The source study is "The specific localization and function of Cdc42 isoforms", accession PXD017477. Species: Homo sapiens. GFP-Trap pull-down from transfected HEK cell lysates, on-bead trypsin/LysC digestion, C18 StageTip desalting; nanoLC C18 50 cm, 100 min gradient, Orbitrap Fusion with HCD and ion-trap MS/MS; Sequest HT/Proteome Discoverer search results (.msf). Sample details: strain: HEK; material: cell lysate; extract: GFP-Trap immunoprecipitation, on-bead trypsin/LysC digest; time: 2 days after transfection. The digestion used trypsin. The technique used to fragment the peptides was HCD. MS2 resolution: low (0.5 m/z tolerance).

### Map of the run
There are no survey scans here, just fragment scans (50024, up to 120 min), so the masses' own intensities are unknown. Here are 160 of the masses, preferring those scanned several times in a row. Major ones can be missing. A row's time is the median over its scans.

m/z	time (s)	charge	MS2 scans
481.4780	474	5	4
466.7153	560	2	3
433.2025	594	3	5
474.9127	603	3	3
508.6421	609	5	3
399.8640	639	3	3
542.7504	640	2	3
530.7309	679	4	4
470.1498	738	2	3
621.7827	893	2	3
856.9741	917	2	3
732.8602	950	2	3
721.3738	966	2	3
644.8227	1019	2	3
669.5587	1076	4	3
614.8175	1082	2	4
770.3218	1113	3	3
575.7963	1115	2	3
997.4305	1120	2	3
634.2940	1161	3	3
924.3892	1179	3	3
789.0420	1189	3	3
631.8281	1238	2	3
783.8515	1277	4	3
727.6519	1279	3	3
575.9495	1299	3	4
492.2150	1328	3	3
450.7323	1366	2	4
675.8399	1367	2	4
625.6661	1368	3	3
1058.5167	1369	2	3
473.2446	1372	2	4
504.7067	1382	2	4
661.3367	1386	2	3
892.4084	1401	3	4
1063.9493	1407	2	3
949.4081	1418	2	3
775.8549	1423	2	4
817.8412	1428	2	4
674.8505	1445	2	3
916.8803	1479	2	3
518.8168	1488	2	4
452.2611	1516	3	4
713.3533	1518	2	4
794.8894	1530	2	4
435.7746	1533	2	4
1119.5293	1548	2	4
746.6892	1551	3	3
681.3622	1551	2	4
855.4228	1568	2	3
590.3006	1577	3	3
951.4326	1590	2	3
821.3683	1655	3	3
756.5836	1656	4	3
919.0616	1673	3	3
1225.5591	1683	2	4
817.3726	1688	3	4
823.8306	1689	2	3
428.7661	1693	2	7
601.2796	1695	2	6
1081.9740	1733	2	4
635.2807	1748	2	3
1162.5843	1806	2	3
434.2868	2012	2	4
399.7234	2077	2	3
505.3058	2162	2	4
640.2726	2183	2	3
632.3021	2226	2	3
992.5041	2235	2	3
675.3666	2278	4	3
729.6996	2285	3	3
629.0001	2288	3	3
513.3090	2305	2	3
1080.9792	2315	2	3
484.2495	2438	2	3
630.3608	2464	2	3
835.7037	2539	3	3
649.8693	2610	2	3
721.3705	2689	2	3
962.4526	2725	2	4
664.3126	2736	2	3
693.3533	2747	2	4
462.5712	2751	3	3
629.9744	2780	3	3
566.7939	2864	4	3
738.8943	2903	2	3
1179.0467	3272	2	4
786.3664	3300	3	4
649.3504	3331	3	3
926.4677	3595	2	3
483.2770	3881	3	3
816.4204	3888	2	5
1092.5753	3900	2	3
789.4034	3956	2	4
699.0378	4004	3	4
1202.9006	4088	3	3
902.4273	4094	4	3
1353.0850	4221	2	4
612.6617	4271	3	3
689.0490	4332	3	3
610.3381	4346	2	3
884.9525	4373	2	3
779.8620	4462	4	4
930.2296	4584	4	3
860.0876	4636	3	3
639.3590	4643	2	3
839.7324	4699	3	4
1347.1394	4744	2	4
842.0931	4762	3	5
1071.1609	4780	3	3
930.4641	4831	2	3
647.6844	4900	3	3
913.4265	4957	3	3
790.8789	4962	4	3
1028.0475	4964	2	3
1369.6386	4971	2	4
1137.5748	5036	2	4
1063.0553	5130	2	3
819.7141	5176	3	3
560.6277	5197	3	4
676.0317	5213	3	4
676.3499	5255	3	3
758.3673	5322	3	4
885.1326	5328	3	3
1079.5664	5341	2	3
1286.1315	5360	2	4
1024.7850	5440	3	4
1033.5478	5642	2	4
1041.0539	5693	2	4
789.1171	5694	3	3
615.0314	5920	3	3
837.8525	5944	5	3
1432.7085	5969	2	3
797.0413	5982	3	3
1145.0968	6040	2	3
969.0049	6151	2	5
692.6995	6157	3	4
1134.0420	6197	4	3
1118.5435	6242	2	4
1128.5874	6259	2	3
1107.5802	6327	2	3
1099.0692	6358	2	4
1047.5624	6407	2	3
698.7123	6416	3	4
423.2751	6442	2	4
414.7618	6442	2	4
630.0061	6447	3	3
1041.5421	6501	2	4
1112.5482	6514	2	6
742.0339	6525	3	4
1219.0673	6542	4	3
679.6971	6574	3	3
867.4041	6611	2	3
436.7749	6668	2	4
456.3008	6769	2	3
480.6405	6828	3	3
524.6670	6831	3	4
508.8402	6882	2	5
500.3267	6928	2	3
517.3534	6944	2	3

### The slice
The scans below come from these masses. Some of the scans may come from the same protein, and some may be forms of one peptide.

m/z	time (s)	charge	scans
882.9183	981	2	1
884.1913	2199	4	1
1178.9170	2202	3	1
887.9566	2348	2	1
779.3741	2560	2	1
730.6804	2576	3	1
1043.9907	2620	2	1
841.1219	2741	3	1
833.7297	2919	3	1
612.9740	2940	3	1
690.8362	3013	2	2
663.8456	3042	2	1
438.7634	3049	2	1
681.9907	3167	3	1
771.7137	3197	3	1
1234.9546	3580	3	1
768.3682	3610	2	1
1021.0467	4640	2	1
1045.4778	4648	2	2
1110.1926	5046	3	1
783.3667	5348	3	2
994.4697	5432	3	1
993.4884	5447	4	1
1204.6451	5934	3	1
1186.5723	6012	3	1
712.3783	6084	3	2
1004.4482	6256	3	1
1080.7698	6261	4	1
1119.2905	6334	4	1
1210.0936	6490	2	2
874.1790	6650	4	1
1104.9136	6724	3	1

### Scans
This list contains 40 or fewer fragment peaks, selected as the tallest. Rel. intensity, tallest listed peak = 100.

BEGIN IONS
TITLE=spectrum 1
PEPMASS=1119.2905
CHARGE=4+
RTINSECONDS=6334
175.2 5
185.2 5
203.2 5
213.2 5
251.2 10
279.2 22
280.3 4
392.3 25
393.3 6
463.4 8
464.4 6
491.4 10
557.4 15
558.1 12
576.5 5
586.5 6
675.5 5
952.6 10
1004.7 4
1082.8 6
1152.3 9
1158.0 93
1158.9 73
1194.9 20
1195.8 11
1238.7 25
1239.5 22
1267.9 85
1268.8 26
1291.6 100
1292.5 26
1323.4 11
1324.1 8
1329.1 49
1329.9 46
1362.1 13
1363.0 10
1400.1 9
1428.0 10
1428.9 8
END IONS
Peptide call: FMLVLASNQPEQFDWAINDRINEMVHFDLPGQEERER (confidence 90%)
Protein: ATPase family AAA domain-containing protein 3A (ATAD3A, Q9NVI7)
Ion assignments: y1 = 175.2, a2 = 251.2, b2 = 279.2, b3 = 392.3, b3 isotope = 393.3, a4 = 463.4, b4 = 491.4, y9 2+ = 557.4, a5 = 576.5, b5-H2O = 586.5, b6 = 675.5, y23 3+ = 952.6, b9 = 1004.7, y28 3+ = 1158.0, y30 3+ = 1238.7, y33 3+ = 1329.1, y34 3+ = 1362.1, y23 2+ = 1428.0

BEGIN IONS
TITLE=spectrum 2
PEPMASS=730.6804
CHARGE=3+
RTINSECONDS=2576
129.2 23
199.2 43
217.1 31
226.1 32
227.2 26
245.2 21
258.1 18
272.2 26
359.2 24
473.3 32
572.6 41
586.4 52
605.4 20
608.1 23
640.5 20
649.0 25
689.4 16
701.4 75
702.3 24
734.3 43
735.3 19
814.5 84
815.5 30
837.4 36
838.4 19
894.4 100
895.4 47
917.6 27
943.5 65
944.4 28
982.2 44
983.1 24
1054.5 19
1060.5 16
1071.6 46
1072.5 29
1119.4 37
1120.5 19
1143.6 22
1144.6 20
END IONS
Peptide call: YRDVAECGPQQELDLNSPR (confidence 90%)
Protein: Mini-chromosome maintenance complex-binding protein (MCMBP, Q9BTE3)
Ion assignments: y2 = 272.2, y3 = 359.2, y4 = 473.3, y5 = 586.4, b5 = 605.4, y11 2+ = 649.0, y6 = 701.4, y6 isotope = 702.3, b6 = 734.3, b6 isotope = 735.3, y7 = 814.5, y7 isotope = 815.5, b7 = 837.4, b7 isotope = 838.4, b8 = 894.4, b8 isotope = 895.4, y8 = 943.5, y8 isotope = 944.4, y9-NH3 = 1054.5, y9 = 1071.6, y9 isotope = 1072.5, b10 = 1119.4, b10 isotope = 1120.5

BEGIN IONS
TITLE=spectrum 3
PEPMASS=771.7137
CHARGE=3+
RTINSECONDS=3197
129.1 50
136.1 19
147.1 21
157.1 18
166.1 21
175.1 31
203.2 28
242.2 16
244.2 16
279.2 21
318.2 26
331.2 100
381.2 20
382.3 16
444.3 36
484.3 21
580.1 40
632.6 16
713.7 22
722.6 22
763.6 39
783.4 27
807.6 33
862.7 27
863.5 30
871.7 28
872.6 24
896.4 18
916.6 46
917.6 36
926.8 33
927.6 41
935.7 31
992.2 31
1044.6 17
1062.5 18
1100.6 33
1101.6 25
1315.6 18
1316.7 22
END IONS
Peptide call: SDQLQQAVQSQGFINYCQKK (confidence 90%)
Protein: Protein transport protein Sec31A (SEC31A, O94979)
Ion assignments: y1-H2O = 129.1, immonium Y = 136.1, y1 = 147.1, b3 2+ = 166.1, a2 = 175.1, b2 = 203.2, b3 = 331.2, b4 = 444.3, y12-H2O 2+ = 713.7, y12 2+ = 722.6, y6 = 783.4, y14 2+ = 807.6, y15-H2O 2+ = 862.7, y15 2+ = 871.7, y7 = 896.4, y16 2+ = 935.7, y17 2+ = 992.2, y9 = 1100.6, y9 isotope = 1101.6, y11 = 1315.6

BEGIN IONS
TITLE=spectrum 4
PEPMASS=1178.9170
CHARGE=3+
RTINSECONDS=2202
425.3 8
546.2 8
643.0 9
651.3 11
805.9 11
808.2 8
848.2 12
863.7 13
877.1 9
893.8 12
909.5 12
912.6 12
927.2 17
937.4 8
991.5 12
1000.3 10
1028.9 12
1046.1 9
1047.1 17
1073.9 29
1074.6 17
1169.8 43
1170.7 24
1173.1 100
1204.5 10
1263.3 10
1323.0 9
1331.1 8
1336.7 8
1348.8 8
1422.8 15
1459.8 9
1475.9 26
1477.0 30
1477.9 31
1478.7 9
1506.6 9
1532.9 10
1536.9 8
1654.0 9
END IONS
Peptide call: MPSHQGAEQQQQQHHVFISQVVTEKEFLSR picked at isotope +1 (confidence 85%)
Protein: Protein transport protein Sec31A (SEC31A, O94979)
Ion assignments: a4 = 425.3, y5 = 651.3, b15 2+ = 877.1, b17 2+ = 1000.3, y17 2+ = 1028.9, y27 3+ = 1073.9, b11-H2O or b21-H2O 2+ = 1204.5, b22 2+ = 1263.3, y22 2+ = 1348.8, y12 = 1422.8, b26 2+ = 1506.6

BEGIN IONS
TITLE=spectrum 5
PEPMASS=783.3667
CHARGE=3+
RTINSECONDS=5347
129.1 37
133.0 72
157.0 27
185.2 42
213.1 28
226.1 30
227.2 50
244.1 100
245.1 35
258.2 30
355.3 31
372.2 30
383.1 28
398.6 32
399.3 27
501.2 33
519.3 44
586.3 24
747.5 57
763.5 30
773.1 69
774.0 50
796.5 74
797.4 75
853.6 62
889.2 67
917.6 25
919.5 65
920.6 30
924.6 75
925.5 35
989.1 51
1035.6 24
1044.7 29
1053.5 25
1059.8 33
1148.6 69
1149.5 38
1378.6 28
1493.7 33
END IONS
Peptide call: DQQEAALVDMVNDGVEDLRCK (confidence 90%)
Protein: Glutathione S-transferase P (GSTP1, P09211)
Ion assignments: y1-H2O = 129.1, b2-H2O = 226.1, b2 = 244.1, b3 = 372.2, b4 = 501.2, y4 = 519.3, y13 2+ = 747.5, y6 = 763.5, y15 2+ = 853.6, y16 2+ = 889.2, y8 = 919.5, y8 isotope = 920.6, y17 2+ = 924.6, y18 2+ = 989.1, y19-NH3 2+ = 1044.7, y10 = 1148.6, y10 isotope = 1149.5, y12 = 1378.6, y13 = 1493.7

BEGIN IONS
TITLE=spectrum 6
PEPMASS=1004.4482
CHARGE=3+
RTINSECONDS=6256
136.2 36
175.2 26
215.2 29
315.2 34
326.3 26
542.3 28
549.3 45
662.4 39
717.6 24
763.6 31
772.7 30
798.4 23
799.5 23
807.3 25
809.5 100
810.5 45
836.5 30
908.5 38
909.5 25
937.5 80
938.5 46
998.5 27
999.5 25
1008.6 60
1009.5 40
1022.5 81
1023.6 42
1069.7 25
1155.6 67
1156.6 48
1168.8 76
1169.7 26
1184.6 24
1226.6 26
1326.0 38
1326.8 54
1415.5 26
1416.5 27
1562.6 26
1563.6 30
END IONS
Peptide call: VDYDFSYHQMEFPCNINVFITSEGR (confidence 90%)
Protein: Mini-chromosome maintenance complex-binding protein (MCMBP, Q9BTE3)
Ion assignments: immonium Y = 136.2, y1 = 175.2, b2 = 215.2, y5 = 549.3, y6 = 662.4, y7 = 809.5, y7 isotope = 810.5, y8 = 908.5, y8 isotope = 909.5, prec-H2O 3+ = 998.5, y9 = 1022.5, y9 isotope = 1023.6, b9 = 1155.6, b9 isotope = 1156.6, b22 2+ = 1326.0, b11 = 1415.5, b11 isotope = 1416.5, b12 = 1562.6, b12 isotope = 1563.6

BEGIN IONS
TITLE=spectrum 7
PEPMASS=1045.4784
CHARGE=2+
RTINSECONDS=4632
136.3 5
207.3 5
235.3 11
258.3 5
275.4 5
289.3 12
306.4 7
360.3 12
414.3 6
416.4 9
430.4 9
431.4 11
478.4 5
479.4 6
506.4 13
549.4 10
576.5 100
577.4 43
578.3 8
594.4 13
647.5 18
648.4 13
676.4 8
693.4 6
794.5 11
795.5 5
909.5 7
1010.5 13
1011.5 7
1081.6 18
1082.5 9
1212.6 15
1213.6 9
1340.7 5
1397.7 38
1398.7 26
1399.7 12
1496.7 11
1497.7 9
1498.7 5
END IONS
Peptide call: YAACNAVGQMATDFAPGFQK (confidence 90%)
Protein: Importin-5 (IPO5, O00410)
Ion assignments: a2 = 207.3, b2 = 235.3, y2-NH3 = 258.3, y2 = 275.4, b3 = 306.4, y4 = 479.4, b5-NH3 = 506.4, y5 = 576.5, y5 isotope = 577.4, b6 = 594.4, y6 = 647.5, b7-NH3 = 676.4, b7 = 693.4, y7 = 794.5, y7 isotope = 795.5, y8 = 909.5, y9 = 1010.5, y9 isotope = 1011.5, y10 = 1081.6, y10 isotope = 1082.5, y11 = 1212.6, y11 isotope = 1213.6, y12 = 1340.7, y13 = 1397.7, y13 isotope = 1398.7, y14 = 1496.7, y14 isotope = 1497.7

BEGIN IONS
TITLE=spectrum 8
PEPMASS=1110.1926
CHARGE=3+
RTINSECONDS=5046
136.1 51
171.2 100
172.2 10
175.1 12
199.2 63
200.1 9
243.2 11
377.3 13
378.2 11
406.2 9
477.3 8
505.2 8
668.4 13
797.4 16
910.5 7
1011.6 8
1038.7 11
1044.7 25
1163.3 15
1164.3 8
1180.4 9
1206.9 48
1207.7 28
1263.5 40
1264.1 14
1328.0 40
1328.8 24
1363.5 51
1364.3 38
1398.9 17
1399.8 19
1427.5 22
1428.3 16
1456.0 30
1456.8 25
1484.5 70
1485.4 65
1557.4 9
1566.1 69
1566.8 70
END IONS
Peptide call: VVYGGGAAEISCALAVS[-18.0106]QEADKCP[+15.9949]TLEQYAMR (confidence 35%)
Protein: T-complex protein 1 subunit epsilon (CCT5, P48643), if the peptide is right
Ion assignments: immonium Y = 136.1, a2 = 171.2, y1 = 175.1, b2 = 199.2, y3 = 377.3, a6 = 505.2, y5 = 668.4, y6 = 797.4, y7 = 910.5, y8 = 1011.6, y21 2+ = 1163.3, y22 2+ = 1206.9, y23 2+ = 1263.5, y24 2+ = 1328.0, y25 2+ = 1363.5, y26 2+ = 1398.9, y27 2+ = 1427.5, y28 2+ = 1456.0, y29 2+ = 1484.5, y30 2+ = 1566.1

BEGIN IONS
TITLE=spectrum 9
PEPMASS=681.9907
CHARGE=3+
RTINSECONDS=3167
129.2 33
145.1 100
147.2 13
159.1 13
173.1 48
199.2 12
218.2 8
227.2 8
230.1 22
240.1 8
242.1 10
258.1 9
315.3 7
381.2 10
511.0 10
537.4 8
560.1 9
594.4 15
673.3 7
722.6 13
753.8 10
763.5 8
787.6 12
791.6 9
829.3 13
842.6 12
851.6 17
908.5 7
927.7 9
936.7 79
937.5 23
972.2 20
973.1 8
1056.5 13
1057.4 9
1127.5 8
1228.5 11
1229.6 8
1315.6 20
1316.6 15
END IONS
Peptide call: unknown

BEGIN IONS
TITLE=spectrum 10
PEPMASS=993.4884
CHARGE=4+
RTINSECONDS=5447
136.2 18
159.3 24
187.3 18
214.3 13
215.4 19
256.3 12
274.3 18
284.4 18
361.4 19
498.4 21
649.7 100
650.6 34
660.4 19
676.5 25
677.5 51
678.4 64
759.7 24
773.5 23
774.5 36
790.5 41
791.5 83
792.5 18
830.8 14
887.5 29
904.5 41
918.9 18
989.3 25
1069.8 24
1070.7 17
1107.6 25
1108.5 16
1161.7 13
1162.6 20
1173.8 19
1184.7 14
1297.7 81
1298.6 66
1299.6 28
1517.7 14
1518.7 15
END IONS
Peptide call: LTSWYLNQAGGDLGHLASAAAAAAAAGYPGQQ[+0.9840]QNFHSVR (confidence 25%); else LTSWYLNQAGGDLGHLASAAAAAAAAGYPGQ[+0.9840]QQNFHSVR (confidence 20%); else LTSWYLNQAGGDLGHLASAAAAAAAAGYPGQQQNFHSVR picked at isotope +1 (confidence 15%); else LTSWYLNQAGGDLGHLASAAAAAAAAGYPGQQQN[+0.9840]FHSVR (confidence 5%)
Protein: Forkhead box protein C1 (FOXC1, Q12948), if the peptide is right
Ion assignments (top candidate): immonium Y = 136.2, immonium W = 159.3, a2 = 187.3, b2 = 215.4, y2-H2O = 256.3, y2 = 274.3, b3-H2O = 284.4, y3 = 361.4, y4 = 498.4, y6 = 759.7, y7 = 887.5, y34 3+ = 1107.6, b11-H2O = 1173.8, y10-NH3 = 1184.7, y13 = 1518.7

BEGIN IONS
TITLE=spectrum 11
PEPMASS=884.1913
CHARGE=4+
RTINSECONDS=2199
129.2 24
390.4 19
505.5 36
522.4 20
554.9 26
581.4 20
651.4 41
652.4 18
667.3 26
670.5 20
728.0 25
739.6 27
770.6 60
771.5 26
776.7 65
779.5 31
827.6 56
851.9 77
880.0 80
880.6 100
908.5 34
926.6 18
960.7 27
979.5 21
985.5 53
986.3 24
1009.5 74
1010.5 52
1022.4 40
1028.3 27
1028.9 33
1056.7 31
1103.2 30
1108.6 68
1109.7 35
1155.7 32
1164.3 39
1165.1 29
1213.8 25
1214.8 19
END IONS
Peptide call: MPSHQGAEQQQQQHHVFISQVVTEKEFLSR (confidence 90%)
Protein: Protein transport protein Sec31A (SEC31A, O94979)
Ion assignments: y6 2+ = 390.4, y8 2+ = 505.5, y4 = 522.4, y9 2+ = 554.9, b5 = 581.4, y5 = 651.4, y5 isotope = 652.4, b20 3+ = 776.7, y6 = 779.5, prec-H2O 4+ = 880.0, y7 = 908.5, b16 2+ = 926.6, y25-H2O 3+ or y25-NH3 3+ = 979.5, y25 3+ = 985.5, y8 = 1009.5, y8 isotope = 1010.5, y17 2+ = 1028.9, b18 2+ = 1056.7, y9 = 1108.6, y9 isotope = 1109.7, b20 2+ = 1164.3, b21 2+ = 1213.8

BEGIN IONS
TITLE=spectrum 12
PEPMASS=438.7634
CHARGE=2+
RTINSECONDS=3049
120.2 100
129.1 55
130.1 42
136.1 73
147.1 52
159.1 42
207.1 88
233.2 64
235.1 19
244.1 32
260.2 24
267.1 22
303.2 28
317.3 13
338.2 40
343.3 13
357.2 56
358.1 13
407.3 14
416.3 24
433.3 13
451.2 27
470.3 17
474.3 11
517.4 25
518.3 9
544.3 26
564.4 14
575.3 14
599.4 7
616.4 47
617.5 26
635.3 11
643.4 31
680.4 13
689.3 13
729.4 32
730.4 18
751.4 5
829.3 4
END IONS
Peptide call: ENIIFLK (confidence 85%); else GAVELFLK (confidence 10%)
Different peptides fit this precursor.
Protein: Protein mono-ADP-ribosyltransferase PARP9 (PARP9, Q8IXQ6)
Ion assignments (top candidate): immonium F = 120.2, y1-H2O = 129.1, y1 = 147.1, b2 = 244.1, y2 = 260.2, y5 2+ = 317.3, b3 = 357.2, b3 isotope = 358.1, y3 = 407.3, b4 = 470.3, b5-H2O = 599.4

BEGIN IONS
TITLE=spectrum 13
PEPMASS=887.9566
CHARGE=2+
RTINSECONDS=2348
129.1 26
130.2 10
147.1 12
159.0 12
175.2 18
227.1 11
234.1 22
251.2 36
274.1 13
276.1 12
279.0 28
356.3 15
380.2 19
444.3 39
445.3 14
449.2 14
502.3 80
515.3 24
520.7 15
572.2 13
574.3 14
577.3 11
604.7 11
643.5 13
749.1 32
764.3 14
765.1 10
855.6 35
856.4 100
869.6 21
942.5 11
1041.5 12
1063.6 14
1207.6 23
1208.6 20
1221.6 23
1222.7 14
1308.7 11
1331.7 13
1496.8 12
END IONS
Peptide call: MFTSTGSSGLYKAPLSK (confidence 99%)
Protein: Ubiquitin-associated domain-containing protein 2 (UBAC2, Q8NBM4)
Ion assignments: y1-H2O = 129.1, y1 = 147.1, y2 = 234.1, a2 = 251.2, b2 = 279.0, b3 = 380.2, y4 = 444.3, y4 isotope = 445.3, b4-H2O = 449.2, y5 = 515.3, y6 = 643.5, y15 2+ = 749.1, b9 = 856.4, y10 = 1063.6, y12 = 1207.6, y12 isotope = 1208.6, y13 = 1308.7, b13 = 1331.7, y15 = 1496.8

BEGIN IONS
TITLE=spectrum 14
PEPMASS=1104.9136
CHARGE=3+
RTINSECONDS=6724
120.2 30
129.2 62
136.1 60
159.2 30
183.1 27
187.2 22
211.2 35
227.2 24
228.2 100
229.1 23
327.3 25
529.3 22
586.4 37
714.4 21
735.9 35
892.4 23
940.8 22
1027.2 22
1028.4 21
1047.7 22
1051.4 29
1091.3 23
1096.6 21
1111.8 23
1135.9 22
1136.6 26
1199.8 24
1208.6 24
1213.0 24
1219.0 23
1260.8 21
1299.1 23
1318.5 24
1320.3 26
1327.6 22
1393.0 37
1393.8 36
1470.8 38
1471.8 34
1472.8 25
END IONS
Peptide call: VQVSDPESTVAVAFTPTIPHCSMATLIGLSIK (confidence 60%)
Protein: Cytosolic iron-sulfur assembly component 2B (CIAO2B, Q9Y3D0), if the peptide is right
Ion assignments: immonium F = 120.2, y1-H2O = 129.2, b2-NH3 = 211.2, b2 = 228.2, b3 = 327.3, b5 = 529.3, y14 2+ = 735.9, y20 2+ = 1051.4, b11-NH3 = 1096.6, b23 2+ = 1199.8, y27 2+ = 1393.0, y14 = 1470.8, y14 isotope = 1471.8

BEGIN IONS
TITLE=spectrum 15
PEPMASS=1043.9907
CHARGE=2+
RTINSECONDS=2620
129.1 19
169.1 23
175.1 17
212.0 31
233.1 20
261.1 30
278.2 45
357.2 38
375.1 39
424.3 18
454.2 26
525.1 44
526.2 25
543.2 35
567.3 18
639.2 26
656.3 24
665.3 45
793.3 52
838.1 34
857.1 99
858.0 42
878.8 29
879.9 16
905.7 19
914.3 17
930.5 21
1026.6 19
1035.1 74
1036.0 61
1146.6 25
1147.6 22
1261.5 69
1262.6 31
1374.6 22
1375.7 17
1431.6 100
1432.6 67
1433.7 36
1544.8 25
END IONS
Peptide call: EMNPALGIDCLHKGTNDMK (confidence 90%)
Protein: T-complex protein 1 subunit epsilon (CCT5, P48643)
Ion assignments: y1-H2O = 129.1, a2 = 233.1, b2 = 261.1, y2 = 278.2, b3-H2O = 357.2, b3 = 375.1, b4-H2O = 454.2, b5-H2O = 525.1, b5 = 543.2, b6-NH3 = 639.2, b6 = 656.3, y6 = 665.3, y7 = 793.3, y16 2+ = 857.1, y17 2+ = 914.3, y8 = 930.5, prec-H2O 2+ = 1035.1, y10 = 1146.6, y10 isotope = 1147.6, y11 = 1261.5, y11 isotope = 1262.6, y12 = 1374.6, y12 isotope = 1375.7, y13 = 1431.6, y13 isotope = 1432.6, y14 = 1544.8

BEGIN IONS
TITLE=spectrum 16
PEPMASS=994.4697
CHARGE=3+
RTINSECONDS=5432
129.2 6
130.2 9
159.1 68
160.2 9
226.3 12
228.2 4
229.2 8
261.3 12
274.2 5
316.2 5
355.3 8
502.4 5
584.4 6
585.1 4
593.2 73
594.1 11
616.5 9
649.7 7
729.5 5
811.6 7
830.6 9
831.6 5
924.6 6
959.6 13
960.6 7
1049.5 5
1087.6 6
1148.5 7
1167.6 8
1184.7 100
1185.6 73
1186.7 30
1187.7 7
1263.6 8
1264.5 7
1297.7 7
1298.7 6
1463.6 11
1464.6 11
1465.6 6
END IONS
Peptide call: none found

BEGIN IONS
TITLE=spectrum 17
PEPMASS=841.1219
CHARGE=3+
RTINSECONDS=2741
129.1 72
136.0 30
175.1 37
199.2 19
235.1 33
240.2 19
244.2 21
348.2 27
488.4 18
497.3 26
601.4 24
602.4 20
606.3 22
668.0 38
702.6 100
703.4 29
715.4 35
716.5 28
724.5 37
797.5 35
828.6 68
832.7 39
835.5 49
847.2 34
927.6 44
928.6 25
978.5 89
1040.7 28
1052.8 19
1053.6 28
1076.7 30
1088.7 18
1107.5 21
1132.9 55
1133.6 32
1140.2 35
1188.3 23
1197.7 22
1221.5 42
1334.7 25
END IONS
Peptide call: KQLEETQHDKDQLVLNIEALR picked at isotope +1 (confidence 99%)
Protein: Liprin-alpha-1 (PPFIA1, Q13136)
Ion assignments: b2 2+ = 129.1, y1 = 175.1, b2-NH3 = 240.2, y4 = 488.4, y5 = 601.4, b11-H2O 2+ = 668.0, y6 = 715.4, b13 2+ = 797.5, y7 = 828.6, y14 2+ = 832.7, b14 2+ = 847.2, y8 = 927.6, y8 isotope = 928.6, y9 = 1040.7, y19 2+ = 1132.9, b11-H2O = 1334.7

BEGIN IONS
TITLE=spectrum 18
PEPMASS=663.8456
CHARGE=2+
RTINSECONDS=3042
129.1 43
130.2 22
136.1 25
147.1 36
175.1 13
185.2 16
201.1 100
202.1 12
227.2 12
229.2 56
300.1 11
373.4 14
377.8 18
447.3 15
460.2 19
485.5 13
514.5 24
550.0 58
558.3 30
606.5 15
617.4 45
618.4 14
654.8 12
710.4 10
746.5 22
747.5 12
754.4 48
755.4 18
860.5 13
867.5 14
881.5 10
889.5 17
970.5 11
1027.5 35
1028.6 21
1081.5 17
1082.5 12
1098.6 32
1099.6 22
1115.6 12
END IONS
Peptide call: DLAGCIHGLSNVK (confidence 90%)
Protein: Isocitrate dehydrogenase [NADP], mitochondrial (IDH2, P48735)
Ion assignments: y1-H2O = 129.1, y1 = 147.1, a2 = 201.1, b2 = 229.2, b3 = 300.1, y7 2+ = 377.8, y4 = 447.3, b5 = 460.2, y10 2+ = 514.5, y11 2+ = 550.0, y12 2+ = 606.5, y6 = 617.4, y6 isotope = 618.4, prec-H2O 2+ = 654.8, b7 = 710.4, y7 = 754.4, y7 isotope = 755.4, y8 = 867.5, y9 = 970.5, y10 = 1027.5, y10 isotope = 1028.6, b11 = 1081.5, b11 isotope = 1082.5, y11 = 1098.6, y11 isotope = 1099.6

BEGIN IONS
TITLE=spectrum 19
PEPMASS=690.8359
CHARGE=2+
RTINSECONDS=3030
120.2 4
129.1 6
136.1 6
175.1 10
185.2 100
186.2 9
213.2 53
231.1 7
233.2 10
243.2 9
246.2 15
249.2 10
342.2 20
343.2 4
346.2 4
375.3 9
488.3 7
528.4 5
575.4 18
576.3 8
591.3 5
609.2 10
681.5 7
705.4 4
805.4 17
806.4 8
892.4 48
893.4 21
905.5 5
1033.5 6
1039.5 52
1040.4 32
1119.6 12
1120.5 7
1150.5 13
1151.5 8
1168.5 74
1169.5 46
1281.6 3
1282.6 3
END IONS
Peptide call: SMENLQSCISLR (confidence 90%)
Protein: Leucine-rich repeat and IQ domain-containing protein 3 (LRRIQ3, A6PVS8)
Ion assignments: y1 = 175.1, y3 = 375.3, y4 = 488.3, b5 = 575.4, b5 isotope = 576.3, y5 = 591.3, b8 = 893.4, y9 = 1033.5

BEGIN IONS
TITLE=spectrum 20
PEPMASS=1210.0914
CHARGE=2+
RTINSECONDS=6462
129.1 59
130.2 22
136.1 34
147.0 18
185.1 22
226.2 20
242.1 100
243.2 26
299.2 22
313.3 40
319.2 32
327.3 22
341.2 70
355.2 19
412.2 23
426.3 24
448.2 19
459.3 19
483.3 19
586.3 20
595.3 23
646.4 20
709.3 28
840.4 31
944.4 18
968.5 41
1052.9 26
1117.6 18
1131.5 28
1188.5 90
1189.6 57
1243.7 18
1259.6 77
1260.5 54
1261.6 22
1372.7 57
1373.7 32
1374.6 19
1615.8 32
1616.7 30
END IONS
Peptide call: GALVLGYEGWLAGYQMNFETAK picked at isotope +1 (confidence 90%)
Protein: Non-selective voltage-gated ion channel VDAC1 (VDAC1, P21796)
Ion assignments: b2 = 129.1, immonium Y = 136.1, y1 = 147.0, b3 = 242.1, a4 = 313.3, y3 = 319.2, b4 = 341.2, a5 = 426.3, y4 = 448.2, a6 = 483.3, y5 = 595.3, a7 = 646.4, y6 = 709.3, y7 = 840.4, y8 = 968.5, y9 = 1131.5, y10 = 1188.5, y10 isotope = 1189.6, y11 = 1259.6, y11 isotope = 1260.5, y12 = 1372.7, y12 isotope = 1373.7, y14 = 1615.8, y14 isotope = 1616.7

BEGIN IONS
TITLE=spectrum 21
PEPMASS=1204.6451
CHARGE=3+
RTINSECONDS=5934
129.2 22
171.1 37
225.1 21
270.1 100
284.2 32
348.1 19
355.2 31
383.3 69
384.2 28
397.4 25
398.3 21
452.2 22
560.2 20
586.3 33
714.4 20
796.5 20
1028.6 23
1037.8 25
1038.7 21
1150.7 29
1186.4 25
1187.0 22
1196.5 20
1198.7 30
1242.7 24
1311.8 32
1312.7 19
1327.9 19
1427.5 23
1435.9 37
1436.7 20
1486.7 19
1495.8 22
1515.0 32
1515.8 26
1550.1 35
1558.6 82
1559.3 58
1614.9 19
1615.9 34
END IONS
Peptide call: VAVLISGTGSNLQALIDSTREPN[+0.9840]SSAQIDIVISNK (confidence 30%); else VAVLISGTGSN[+0.9840]LQALIDSTREPNSSAQIDIVISNK (confidence 15%); else VAVLISGTGSNLQALIDSTREPNSSAQ[+0.9840]IDIVISNK (confidence 15%); else VAVLISGTGSNLQ[+0.9840]ALIDSTREPNSSAQIDIVISNK (confidence 10%)
Positional isomers that this scan does not fully resolve.
Protein: Trifunctional purine biosynthetic protein adenosine-3 (GART, P22102), if the peptide is right
Ion assignments (top candidate): y1-H2O = 129.2, b2 = 171.1, b3 = 270.1, y3 = 348.1, b4 = 383.3, y5 = 560.2, y19 2+ = 1037.8, y22 2+ = 1186.4, prec-H2O 3+ = 1198.7, b14 = 1311.8, b14 isotope = 1312.7, y27-H2O 2+ = 1427.5, y14 or y28 2+ = 1486.7, y29 2+ = 1515.0, y30 2+ = 1558.6, y15 = 1615.9

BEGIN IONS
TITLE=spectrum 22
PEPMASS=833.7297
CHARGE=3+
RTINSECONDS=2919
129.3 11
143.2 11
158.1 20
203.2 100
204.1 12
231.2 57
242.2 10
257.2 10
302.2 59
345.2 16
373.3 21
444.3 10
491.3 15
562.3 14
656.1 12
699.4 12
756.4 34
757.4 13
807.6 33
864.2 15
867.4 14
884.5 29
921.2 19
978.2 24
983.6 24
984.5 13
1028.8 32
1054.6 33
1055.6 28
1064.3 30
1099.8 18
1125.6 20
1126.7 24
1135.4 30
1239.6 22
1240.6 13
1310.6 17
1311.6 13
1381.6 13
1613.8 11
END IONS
Peptide call: MVAAATNNLCEAANAAVQGHASQEK (confidence 90%)
Protein: Talin-1 (TLN1, Q9Y490)
Ion assignments: y1-H2O = 129.3, a2 = 203.2, b2 = 231.2, b3 = 302.2, a4 = 345.2, b4 = 373.3, b5 = 444.3, y4 = 491.3, y5 = 562.3, y13 2+ = 656.1, y6 = 699.4, y7 = 756.4, y7 isotope = 757.4, y16 2+ = 807.6, y17 2+ = 864.2, y8-NH3 = 867.4, y8 = 884.5, y18 2+ = 921.2, y19 2+ = 978.2, y9 = 983.6, y9 isotope = 984.5, y20 2+ = 1028.8, y10 = 1054.6, y10 isotope = 1055.6, y21 2+ = 1064.3, y22 2+ = 1099.8, y11 = 1125.6, y23 2+ = 1135.4, y12 = 1239.6, y12 isotope = 1240.6, y13 = 1310.6, y13 isotope = 1311.6, y14 = 1381.6, y16 = 1613.8

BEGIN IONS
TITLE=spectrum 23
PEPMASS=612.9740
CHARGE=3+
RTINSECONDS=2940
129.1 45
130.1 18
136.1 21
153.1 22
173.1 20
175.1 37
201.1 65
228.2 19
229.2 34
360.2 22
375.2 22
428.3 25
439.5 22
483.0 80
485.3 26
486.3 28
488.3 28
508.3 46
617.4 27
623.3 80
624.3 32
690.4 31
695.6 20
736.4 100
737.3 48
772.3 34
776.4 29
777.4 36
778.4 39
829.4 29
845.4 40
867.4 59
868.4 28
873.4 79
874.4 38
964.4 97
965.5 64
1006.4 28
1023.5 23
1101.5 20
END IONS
Peptide call: VQRPCTSTPMIDSFVR (confidence 90%)
Protein: Ubiquitin carboxyl-terminal hydrolase 10 (USP10, Q14694)
Ion assignments: y1 = 175.1, b2 = 228.2, b8-H2O 2+ = 428.3, y8 2+ = 483.0, y4 = 508.3, y5 = 623.3, y5 isotope = 624.3, y6 = 736.4, y6 isotope = 737.3, b7 = 772.3, y7 = 867.4, y7 isotope = 868.4, b8 = 873.4, b8 isotope = 874.4, y8 = 964.4, y8 isotope = 965.5, b10 = 1101.5

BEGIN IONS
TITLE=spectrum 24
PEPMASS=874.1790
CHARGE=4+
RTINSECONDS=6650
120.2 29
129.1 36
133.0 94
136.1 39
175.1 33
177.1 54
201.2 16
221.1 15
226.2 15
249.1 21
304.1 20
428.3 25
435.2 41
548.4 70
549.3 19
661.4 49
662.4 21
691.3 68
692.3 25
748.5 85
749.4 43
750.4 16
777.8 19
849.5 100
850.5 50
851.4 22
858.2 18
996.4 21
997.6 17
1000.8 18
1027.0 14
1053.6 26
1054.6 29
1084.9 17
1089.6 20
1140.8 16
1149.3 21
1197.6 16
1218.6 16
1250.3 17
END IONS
Peptide call: KLADQC[+31.9898]TGLQGFLVFHSFGGGTGSGFTSLLMER (confidence 30%)
Protein: Tubulin alpha-1B chain (TUBA1B, P68363) (or a close relative), if the peptide is right
Ion assignments: immonium F = 120.2, y1 = 175.1, y2 = 304.1, b4 = 428.3, y3 = 435.2, y4 = 548.4, y4 isotope = 549.3, y5 = 661.4, y5 isotope = 662.4, b6 = 691.3, b6 isotope = 692.3, y6 = 748.5, y6 isotope = 749.4, y7 = 849.5, y7 isotope = 850.5, y8 = 996.4, y8 isotope = 997.6, y9 = 1053.6, y31 3+ = 1084.9, b21-H2O 2+ = 1089.6, b22 2+ = 1149.3, y11 = 1197.6

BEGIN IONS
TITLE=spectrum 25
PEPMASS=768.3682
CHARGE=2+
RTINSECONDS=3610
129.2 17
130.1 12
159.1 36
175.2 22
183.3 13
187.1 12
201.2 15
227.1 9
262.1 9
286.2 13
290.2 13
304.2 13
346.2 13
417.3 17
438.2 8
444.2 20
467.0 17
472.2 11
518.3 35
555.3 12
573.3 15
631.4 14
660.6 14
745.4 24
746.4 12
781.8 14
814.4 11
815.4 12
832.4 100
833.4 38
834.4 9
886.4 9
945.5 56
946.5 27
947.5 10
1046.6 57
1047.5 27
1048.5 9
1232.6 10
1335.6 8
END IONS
Peptide call: EACWTISNITAGNR (confidence 90%)
Protein: Importin subunit alpha-7 (KPNA6, O60684) (or a close relative)
Ion assignments: immonium W = 159.1, y1 = 175.2, b2-H2O = 183.3, b2 = 201.2, b3-H2O = 286.2, b3 = 304.2, y3 = 346.2, y4 = 417.3, b4-H2O = 472.2, y5 = 518.3, b5-H2O = 573.3, y6 = 631.4, y7 = 745.4, y7 isotope = 746.4, y8-H2O = 814.4, y8-NH3 = 815.4, y8 = 832.4, y8 isotope = 833.4, y9 = 945.5, y9 isotope = 946.5, y10 = 1046.6, y10 isotope = 1047.5, y11 = 1232.6, y12 = 1335.6

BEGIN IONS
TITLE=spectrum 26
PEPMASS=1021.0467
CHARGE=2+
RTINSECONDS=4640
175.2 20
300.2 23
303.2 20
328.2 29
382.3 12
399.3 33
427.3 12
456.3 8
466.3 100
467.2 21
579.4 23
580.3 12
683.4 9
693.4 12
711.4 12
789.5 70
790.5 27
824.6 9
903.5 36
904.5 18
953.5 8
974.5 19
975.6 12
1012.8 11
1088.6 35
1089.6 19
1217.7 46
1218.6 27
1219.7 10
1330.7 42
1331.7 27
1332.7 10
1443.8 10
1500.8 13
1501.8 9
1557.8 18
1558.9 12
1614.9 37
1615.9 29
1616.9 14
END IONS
Peptide call: VGGGGVGGGLLENANPLIYQR (confidence 99%)
Protein: Cytosolic iron-sulfur assembly component 2B (CIAO2B, Q9Y3D0)
Ion assignments: y1 = 175.2, a5 = 300.2, y2 = 303.2, b5 = 328.2, a6 = 399.3, b6 = 427.3, a7 = 456.3, y3 = 466.3, y3 isotope = 467.2, y4 = 579.4, a10 = 683.4, b10-H2O = 693.4, b10 = 711.4, y6 = 789.5, y6 isotope = 790.5, b11 = 824.6, y7 = 903.5, y7 isotope = 904.5, b12 = 953.5, y8 = 974.5, y8 isotope = 975.6, y9 = 1088.6, y9 isotope = 1089.6, y10 = 1217.7, y10 isotope = 1218.6, y11 = 1330.7, y12 = 1443.8, y13 = 1500.8, y13 isotope = 1501.8, y14 = 1557.8, y15 = 1614.9, y15 isotope = 1615.9

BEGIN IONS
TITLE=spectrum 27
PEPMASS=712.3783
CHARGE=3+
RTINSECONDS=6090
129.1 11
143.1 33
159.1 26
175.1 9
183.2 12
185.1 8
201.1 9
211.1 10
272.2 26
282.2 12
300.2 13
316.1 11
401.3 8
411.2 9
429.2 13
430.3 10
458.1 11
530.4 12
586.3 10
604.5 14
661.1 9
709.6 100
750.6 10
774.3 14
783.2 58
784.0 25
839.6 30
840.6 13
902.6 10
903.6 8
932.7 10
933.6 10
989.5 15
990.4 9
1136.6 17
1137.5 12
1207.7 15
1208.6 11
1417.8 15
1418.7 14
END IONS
Peptide call: AAEWLFPLAFSKEDELLR (confidence 99%)
Protein: NAD(+) hydrolase SARM1 (SARM1, Q6SZW1)
Ion assignments: b2 = 143.1, immonium W = 159.1, y1 = 175.1, y3 2+ = 201.1, b3 = 272.2, y3 = 401.3, b4 = 458.1, y4 = 530.4, y10 2+ = 604.5, y11 2+ = 661.1, y12 2+ = 709.6, y6 = 774.3, y13 2+ = 783.2, y14 2+ = 839.6, y7 = 902.6, y15 2+ = 932.7, y8 = 989.5, y8 isotope = 990.4, y9 = 1136.6, y9 isotope = 1137.5, y10 = 1207.7, y10 isotope = 1208.6, y12 = 1417.8, y12 isotope = 1418.7

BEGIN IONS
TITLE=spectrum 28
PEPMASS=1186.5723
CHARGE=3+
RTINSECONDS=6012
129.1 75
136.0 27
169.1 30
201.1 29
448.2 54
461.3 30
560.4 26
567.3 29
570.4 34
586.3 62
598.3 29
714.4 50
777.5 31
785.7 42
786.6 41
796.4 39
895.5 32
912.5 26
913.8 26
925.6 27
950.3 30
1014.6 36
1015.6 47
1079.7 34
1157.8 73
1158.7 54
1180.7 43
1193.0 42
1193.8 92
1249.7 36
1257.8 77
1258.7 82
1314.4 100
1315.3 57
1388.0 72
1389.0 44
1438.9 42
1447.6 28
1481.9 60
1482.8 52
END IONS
Peptide call: FGQDFSTFLEAGVEMAGQAPSQEDRAQVVSNLK picked at isotope +1 (confidence 85%)
Protein: Talin-1 (TLN1, Q9Y490)
Ion assignments: y1-H2O = 129.1, b4 = 448.2, y4 = 461.3, y5 = 560.4, a5 = 567.3, b8-H2O = 912.5, y17 2+ = 913.8, y26 3+ = 925.6, y9 = 1014.6, y20 2+ = 1079.7, y22 2+ = 1157.8, y23 2+ = 1193.0, y24 2+ = 1257.8, y11 = 1258.7, y25 2+ = 1314.4, y26 2+ = 1388.0, y28 2+ = 1481.9

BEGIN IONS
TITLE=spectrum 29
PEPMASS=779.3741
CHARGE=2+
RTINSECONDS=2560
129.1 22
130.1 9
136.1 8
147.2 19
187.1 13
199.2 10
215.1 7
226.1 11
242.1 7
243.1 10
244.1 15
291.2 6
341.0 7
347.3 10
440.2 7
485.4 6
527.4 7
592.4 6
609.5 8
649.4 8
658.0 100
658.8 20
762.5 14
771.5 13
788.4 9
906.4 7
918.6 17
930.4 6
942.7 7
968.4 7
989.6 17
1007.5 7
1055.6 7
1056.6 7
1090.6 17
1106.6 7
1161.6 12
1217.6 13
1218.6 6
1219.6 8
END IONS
Peptide call: ENPPMNSPCQITVK (confidence 90%)
Protein: Ubiquitin carboxyl-terminal hydrolase 16 (USP16, Q9Y5T5)
Ion assignments: y1-H2O = 129.1, y1 = 147.2, b2-H2O = 226.1, b2 = 244.1, y3 = 347.3, y11 2+ = 609.5, y12 2+ = 658.0, y7-NH3 = 771.5, y7 = 788.4, y9 = 989.6, y11 = 1217.6, y11 isotope = 1218.6

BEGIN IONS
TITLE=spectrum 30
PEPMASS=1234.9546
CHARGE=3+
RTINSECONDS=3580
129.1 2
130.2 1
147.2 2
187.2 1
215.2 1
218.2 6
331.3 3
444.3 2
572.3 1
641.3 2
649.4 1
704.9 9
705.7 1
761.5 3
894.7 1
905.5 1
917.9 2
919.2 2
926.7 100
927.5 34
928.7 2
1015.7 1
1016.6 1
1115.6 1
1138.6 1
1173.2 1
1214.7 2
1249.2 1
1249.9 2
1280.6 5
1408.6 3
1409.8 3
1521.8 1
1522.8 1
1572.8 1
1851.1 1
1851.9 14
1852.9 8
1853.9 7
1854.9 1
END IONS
Peptide call: QEDAEEYLGFILN[+0.9840]GLHEEMLNLKKLLSPSNEK (confidence 40%); else QEDAEEYLGFILNGLHEEMLN[+0.9840]LKKLLSPSNEK (confidence 15%)
Positional isomers that this scan does not fully resolve.
Protein: Ubiquitin carboxyl-terminal hydrolase 10 (USP10, Q14694), if the peptide is right
Ion assignments (top candidate): y6 2+ = 331.3, b4 = 444.3, b12 2+ = 704.9, b22 2+ = 1280.6, b12 = 1408.6, b12 isotope = 1409.8

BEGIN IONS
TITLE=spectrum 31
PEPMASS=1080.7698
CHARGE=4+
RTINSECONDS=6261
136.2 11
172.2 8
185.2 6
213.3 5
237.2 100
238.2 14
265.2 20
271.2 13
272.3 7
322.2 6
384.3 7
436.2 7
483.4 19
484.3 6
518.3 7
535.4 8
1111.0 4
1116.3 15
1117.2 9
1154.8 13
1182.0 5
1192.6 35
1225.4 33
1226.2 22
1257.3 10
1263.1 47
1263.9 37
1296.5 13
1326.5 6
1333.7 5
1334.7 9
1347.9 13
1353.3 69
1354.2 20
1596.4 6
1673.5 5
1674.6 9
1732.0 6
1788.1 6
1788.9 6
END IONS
Peptide call: not identified

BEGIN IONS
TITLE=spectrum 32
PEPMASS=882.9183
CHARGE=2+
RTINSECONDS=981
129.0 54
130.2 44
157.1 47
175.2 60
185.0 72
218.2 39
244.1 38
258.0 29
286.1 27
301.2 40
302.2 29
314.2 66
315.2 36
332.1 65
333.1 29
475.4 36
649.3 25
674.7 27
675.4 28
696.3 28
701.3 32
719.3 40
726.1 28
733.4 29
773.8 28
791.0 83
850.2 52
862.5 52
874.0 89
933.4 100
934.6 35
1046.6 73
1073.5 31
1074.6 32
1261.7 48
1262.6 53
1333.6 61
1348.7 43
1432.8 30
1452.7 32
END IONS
Peptide call: IAECSSQLAEEEEKAK (confidence 90%)
Protein: Myosin-10 (MYH10, P35580)
Ion assignments: y1-H2O = 129.0, a2 = 157.1, b2 = 185.0, y2 = 218.2, a3 = 286.1, b3 = 314.2, y4 = 475.4, y12 2+ = 674.7, b7-H2O = 701.3, b7 = 719.3, y6 = 733.4, y14 2+ = 791.0, y7 = 862.5, prec-H2O 2+ = 874.0, y8 = 933.4, y8 isotope = 934.6, y9 = 1046.6, y11 = 1261.7, y12 = 1348.7

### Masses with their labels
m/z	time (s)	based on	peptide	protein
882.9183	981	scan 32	IAECSSQLAEEEEKAK	MYH10
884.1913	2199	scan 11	MPSHQGAEQQQQQHHVFISQVVTEKEFLSR	SEC31A
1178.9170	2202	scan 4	MPSHQGAEQQQQQHHVFISQVVTEKEFLSR picked at isotope +1	SEC31A
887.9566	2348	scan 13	MFTSTGSSGLYKAPLSK	UBAC2
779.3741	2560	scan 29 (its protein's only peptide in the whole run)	ENPPMNSPCQITVK	USP16 (rests on one peptide)
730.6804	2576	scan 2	YRDVAECGPQQELDLNSPR	MCMBP
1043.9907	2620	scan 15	EMNPALGIDCLHKGTNDMK	CCT5
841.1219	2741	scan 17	KQLEETQHDKDQLVLNIEALR picked at isotope +1	PPFIA1
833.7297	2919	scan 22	MVAAATNNLCEAANAAVQGHASQEK	TLN1
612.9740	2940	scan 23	VQRPCTSTPMIDSFVR	USP10
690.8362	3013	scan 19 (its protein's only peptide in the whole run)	SMENLQSCISLR	LRRIQ3 (rests on one peptide)
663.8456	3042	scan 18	DLAGCIHGLSNVK	IDH2
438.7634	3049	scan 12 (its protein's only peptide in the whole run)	ENIIFLK	PARP9 (rests on one peptide)
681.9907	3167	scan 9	no label	-
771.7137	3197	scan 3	SDQLQQAVQSQGFINYCQKK	SEC31A
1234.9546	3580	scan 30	QEDAEEYLGFILN[+0.9840]GLHEEMLNLKKLLSPSNEK (only a guess)	USP10, if the peptide is right
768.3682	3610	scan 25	EACWTISNITAGNR	KPNA6 (or a close relative)
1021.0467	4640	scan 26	VGGGGVGGGLLENANPLIYQR	CIAO2B
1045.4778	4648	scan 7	YAACNAVGQMATDFAPGFQK	IPO5
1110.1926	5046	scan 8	VVYGGGAAEISCALAVS[-18.0106]QEADKCP[+15.9949]TLEQYAMR (only a guess)	CCT5, if the peptide is right
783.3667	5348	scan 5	DQQEAALVDMVNDGVEDLRCK	GSTP1
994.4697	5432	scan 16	no label	-
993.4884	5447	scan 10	LTSWYLNQAGGDLGHLASAAAAAAAAGYPGQQ[+0.9840]QNFHSVR (only a guess)	FOXC1, if the peptide is right
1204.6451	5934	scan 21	VAVLISGTGSNLQALIDSTREPN[+0.9840]SSAQIDIVISNK (only a guess)	GART, if the peptide is right
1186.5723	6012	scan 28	FGQDFSTFLEAGVEMAGQAPSQEDRAQVVSNLK picked at isotope +1	TLN1
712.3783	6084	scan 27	AAEWLFPLAFSKEDELLR	SARM1
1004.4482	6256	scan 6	VDYDFSYHQMEFPCNINVFITSEGR	MCMBP
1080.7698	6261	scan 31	no label	-
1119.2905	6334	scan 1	FMLVLASNQPEQFDWAINDRINEMVHFDLPGQEERER	ATAD3A
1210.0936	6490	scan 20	GALVLGYEGWLAGYQMNFETAK picked at isotope +1	VDAC1
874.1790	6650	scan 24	KLADQC[+31.9898]TGLQGFLVFHSFGGGTGSGFTSLLMER (only a guess)	TUBA1B (or a close relative), if the peptide is right
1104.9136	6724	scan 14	VQVSDPESTVAVAFTPTIPHCSMATLIGLSIK (uncertain)	CIAO2B, if the peptide is right

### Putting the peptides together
- Scans 2 and 6: 2 peptides of Mini-chromosome maintenance complex-binding protein (MCMBP, Q9BTE3). These scans cover residues 102-120 and 488-512 of its 642 residues.
- Scans 3, 4 and 11: 2 peptides of Protein transport protein Sec31A (SEC31A, O94979). These scans cover residues 412-461 of its 1220 residues.
- Scans 22 and 28: 2 peptides of Talin-1 (TLN1, Q9Y490). These scans cover residues 1274-1306 and 2399-2423 of its 2541 residues.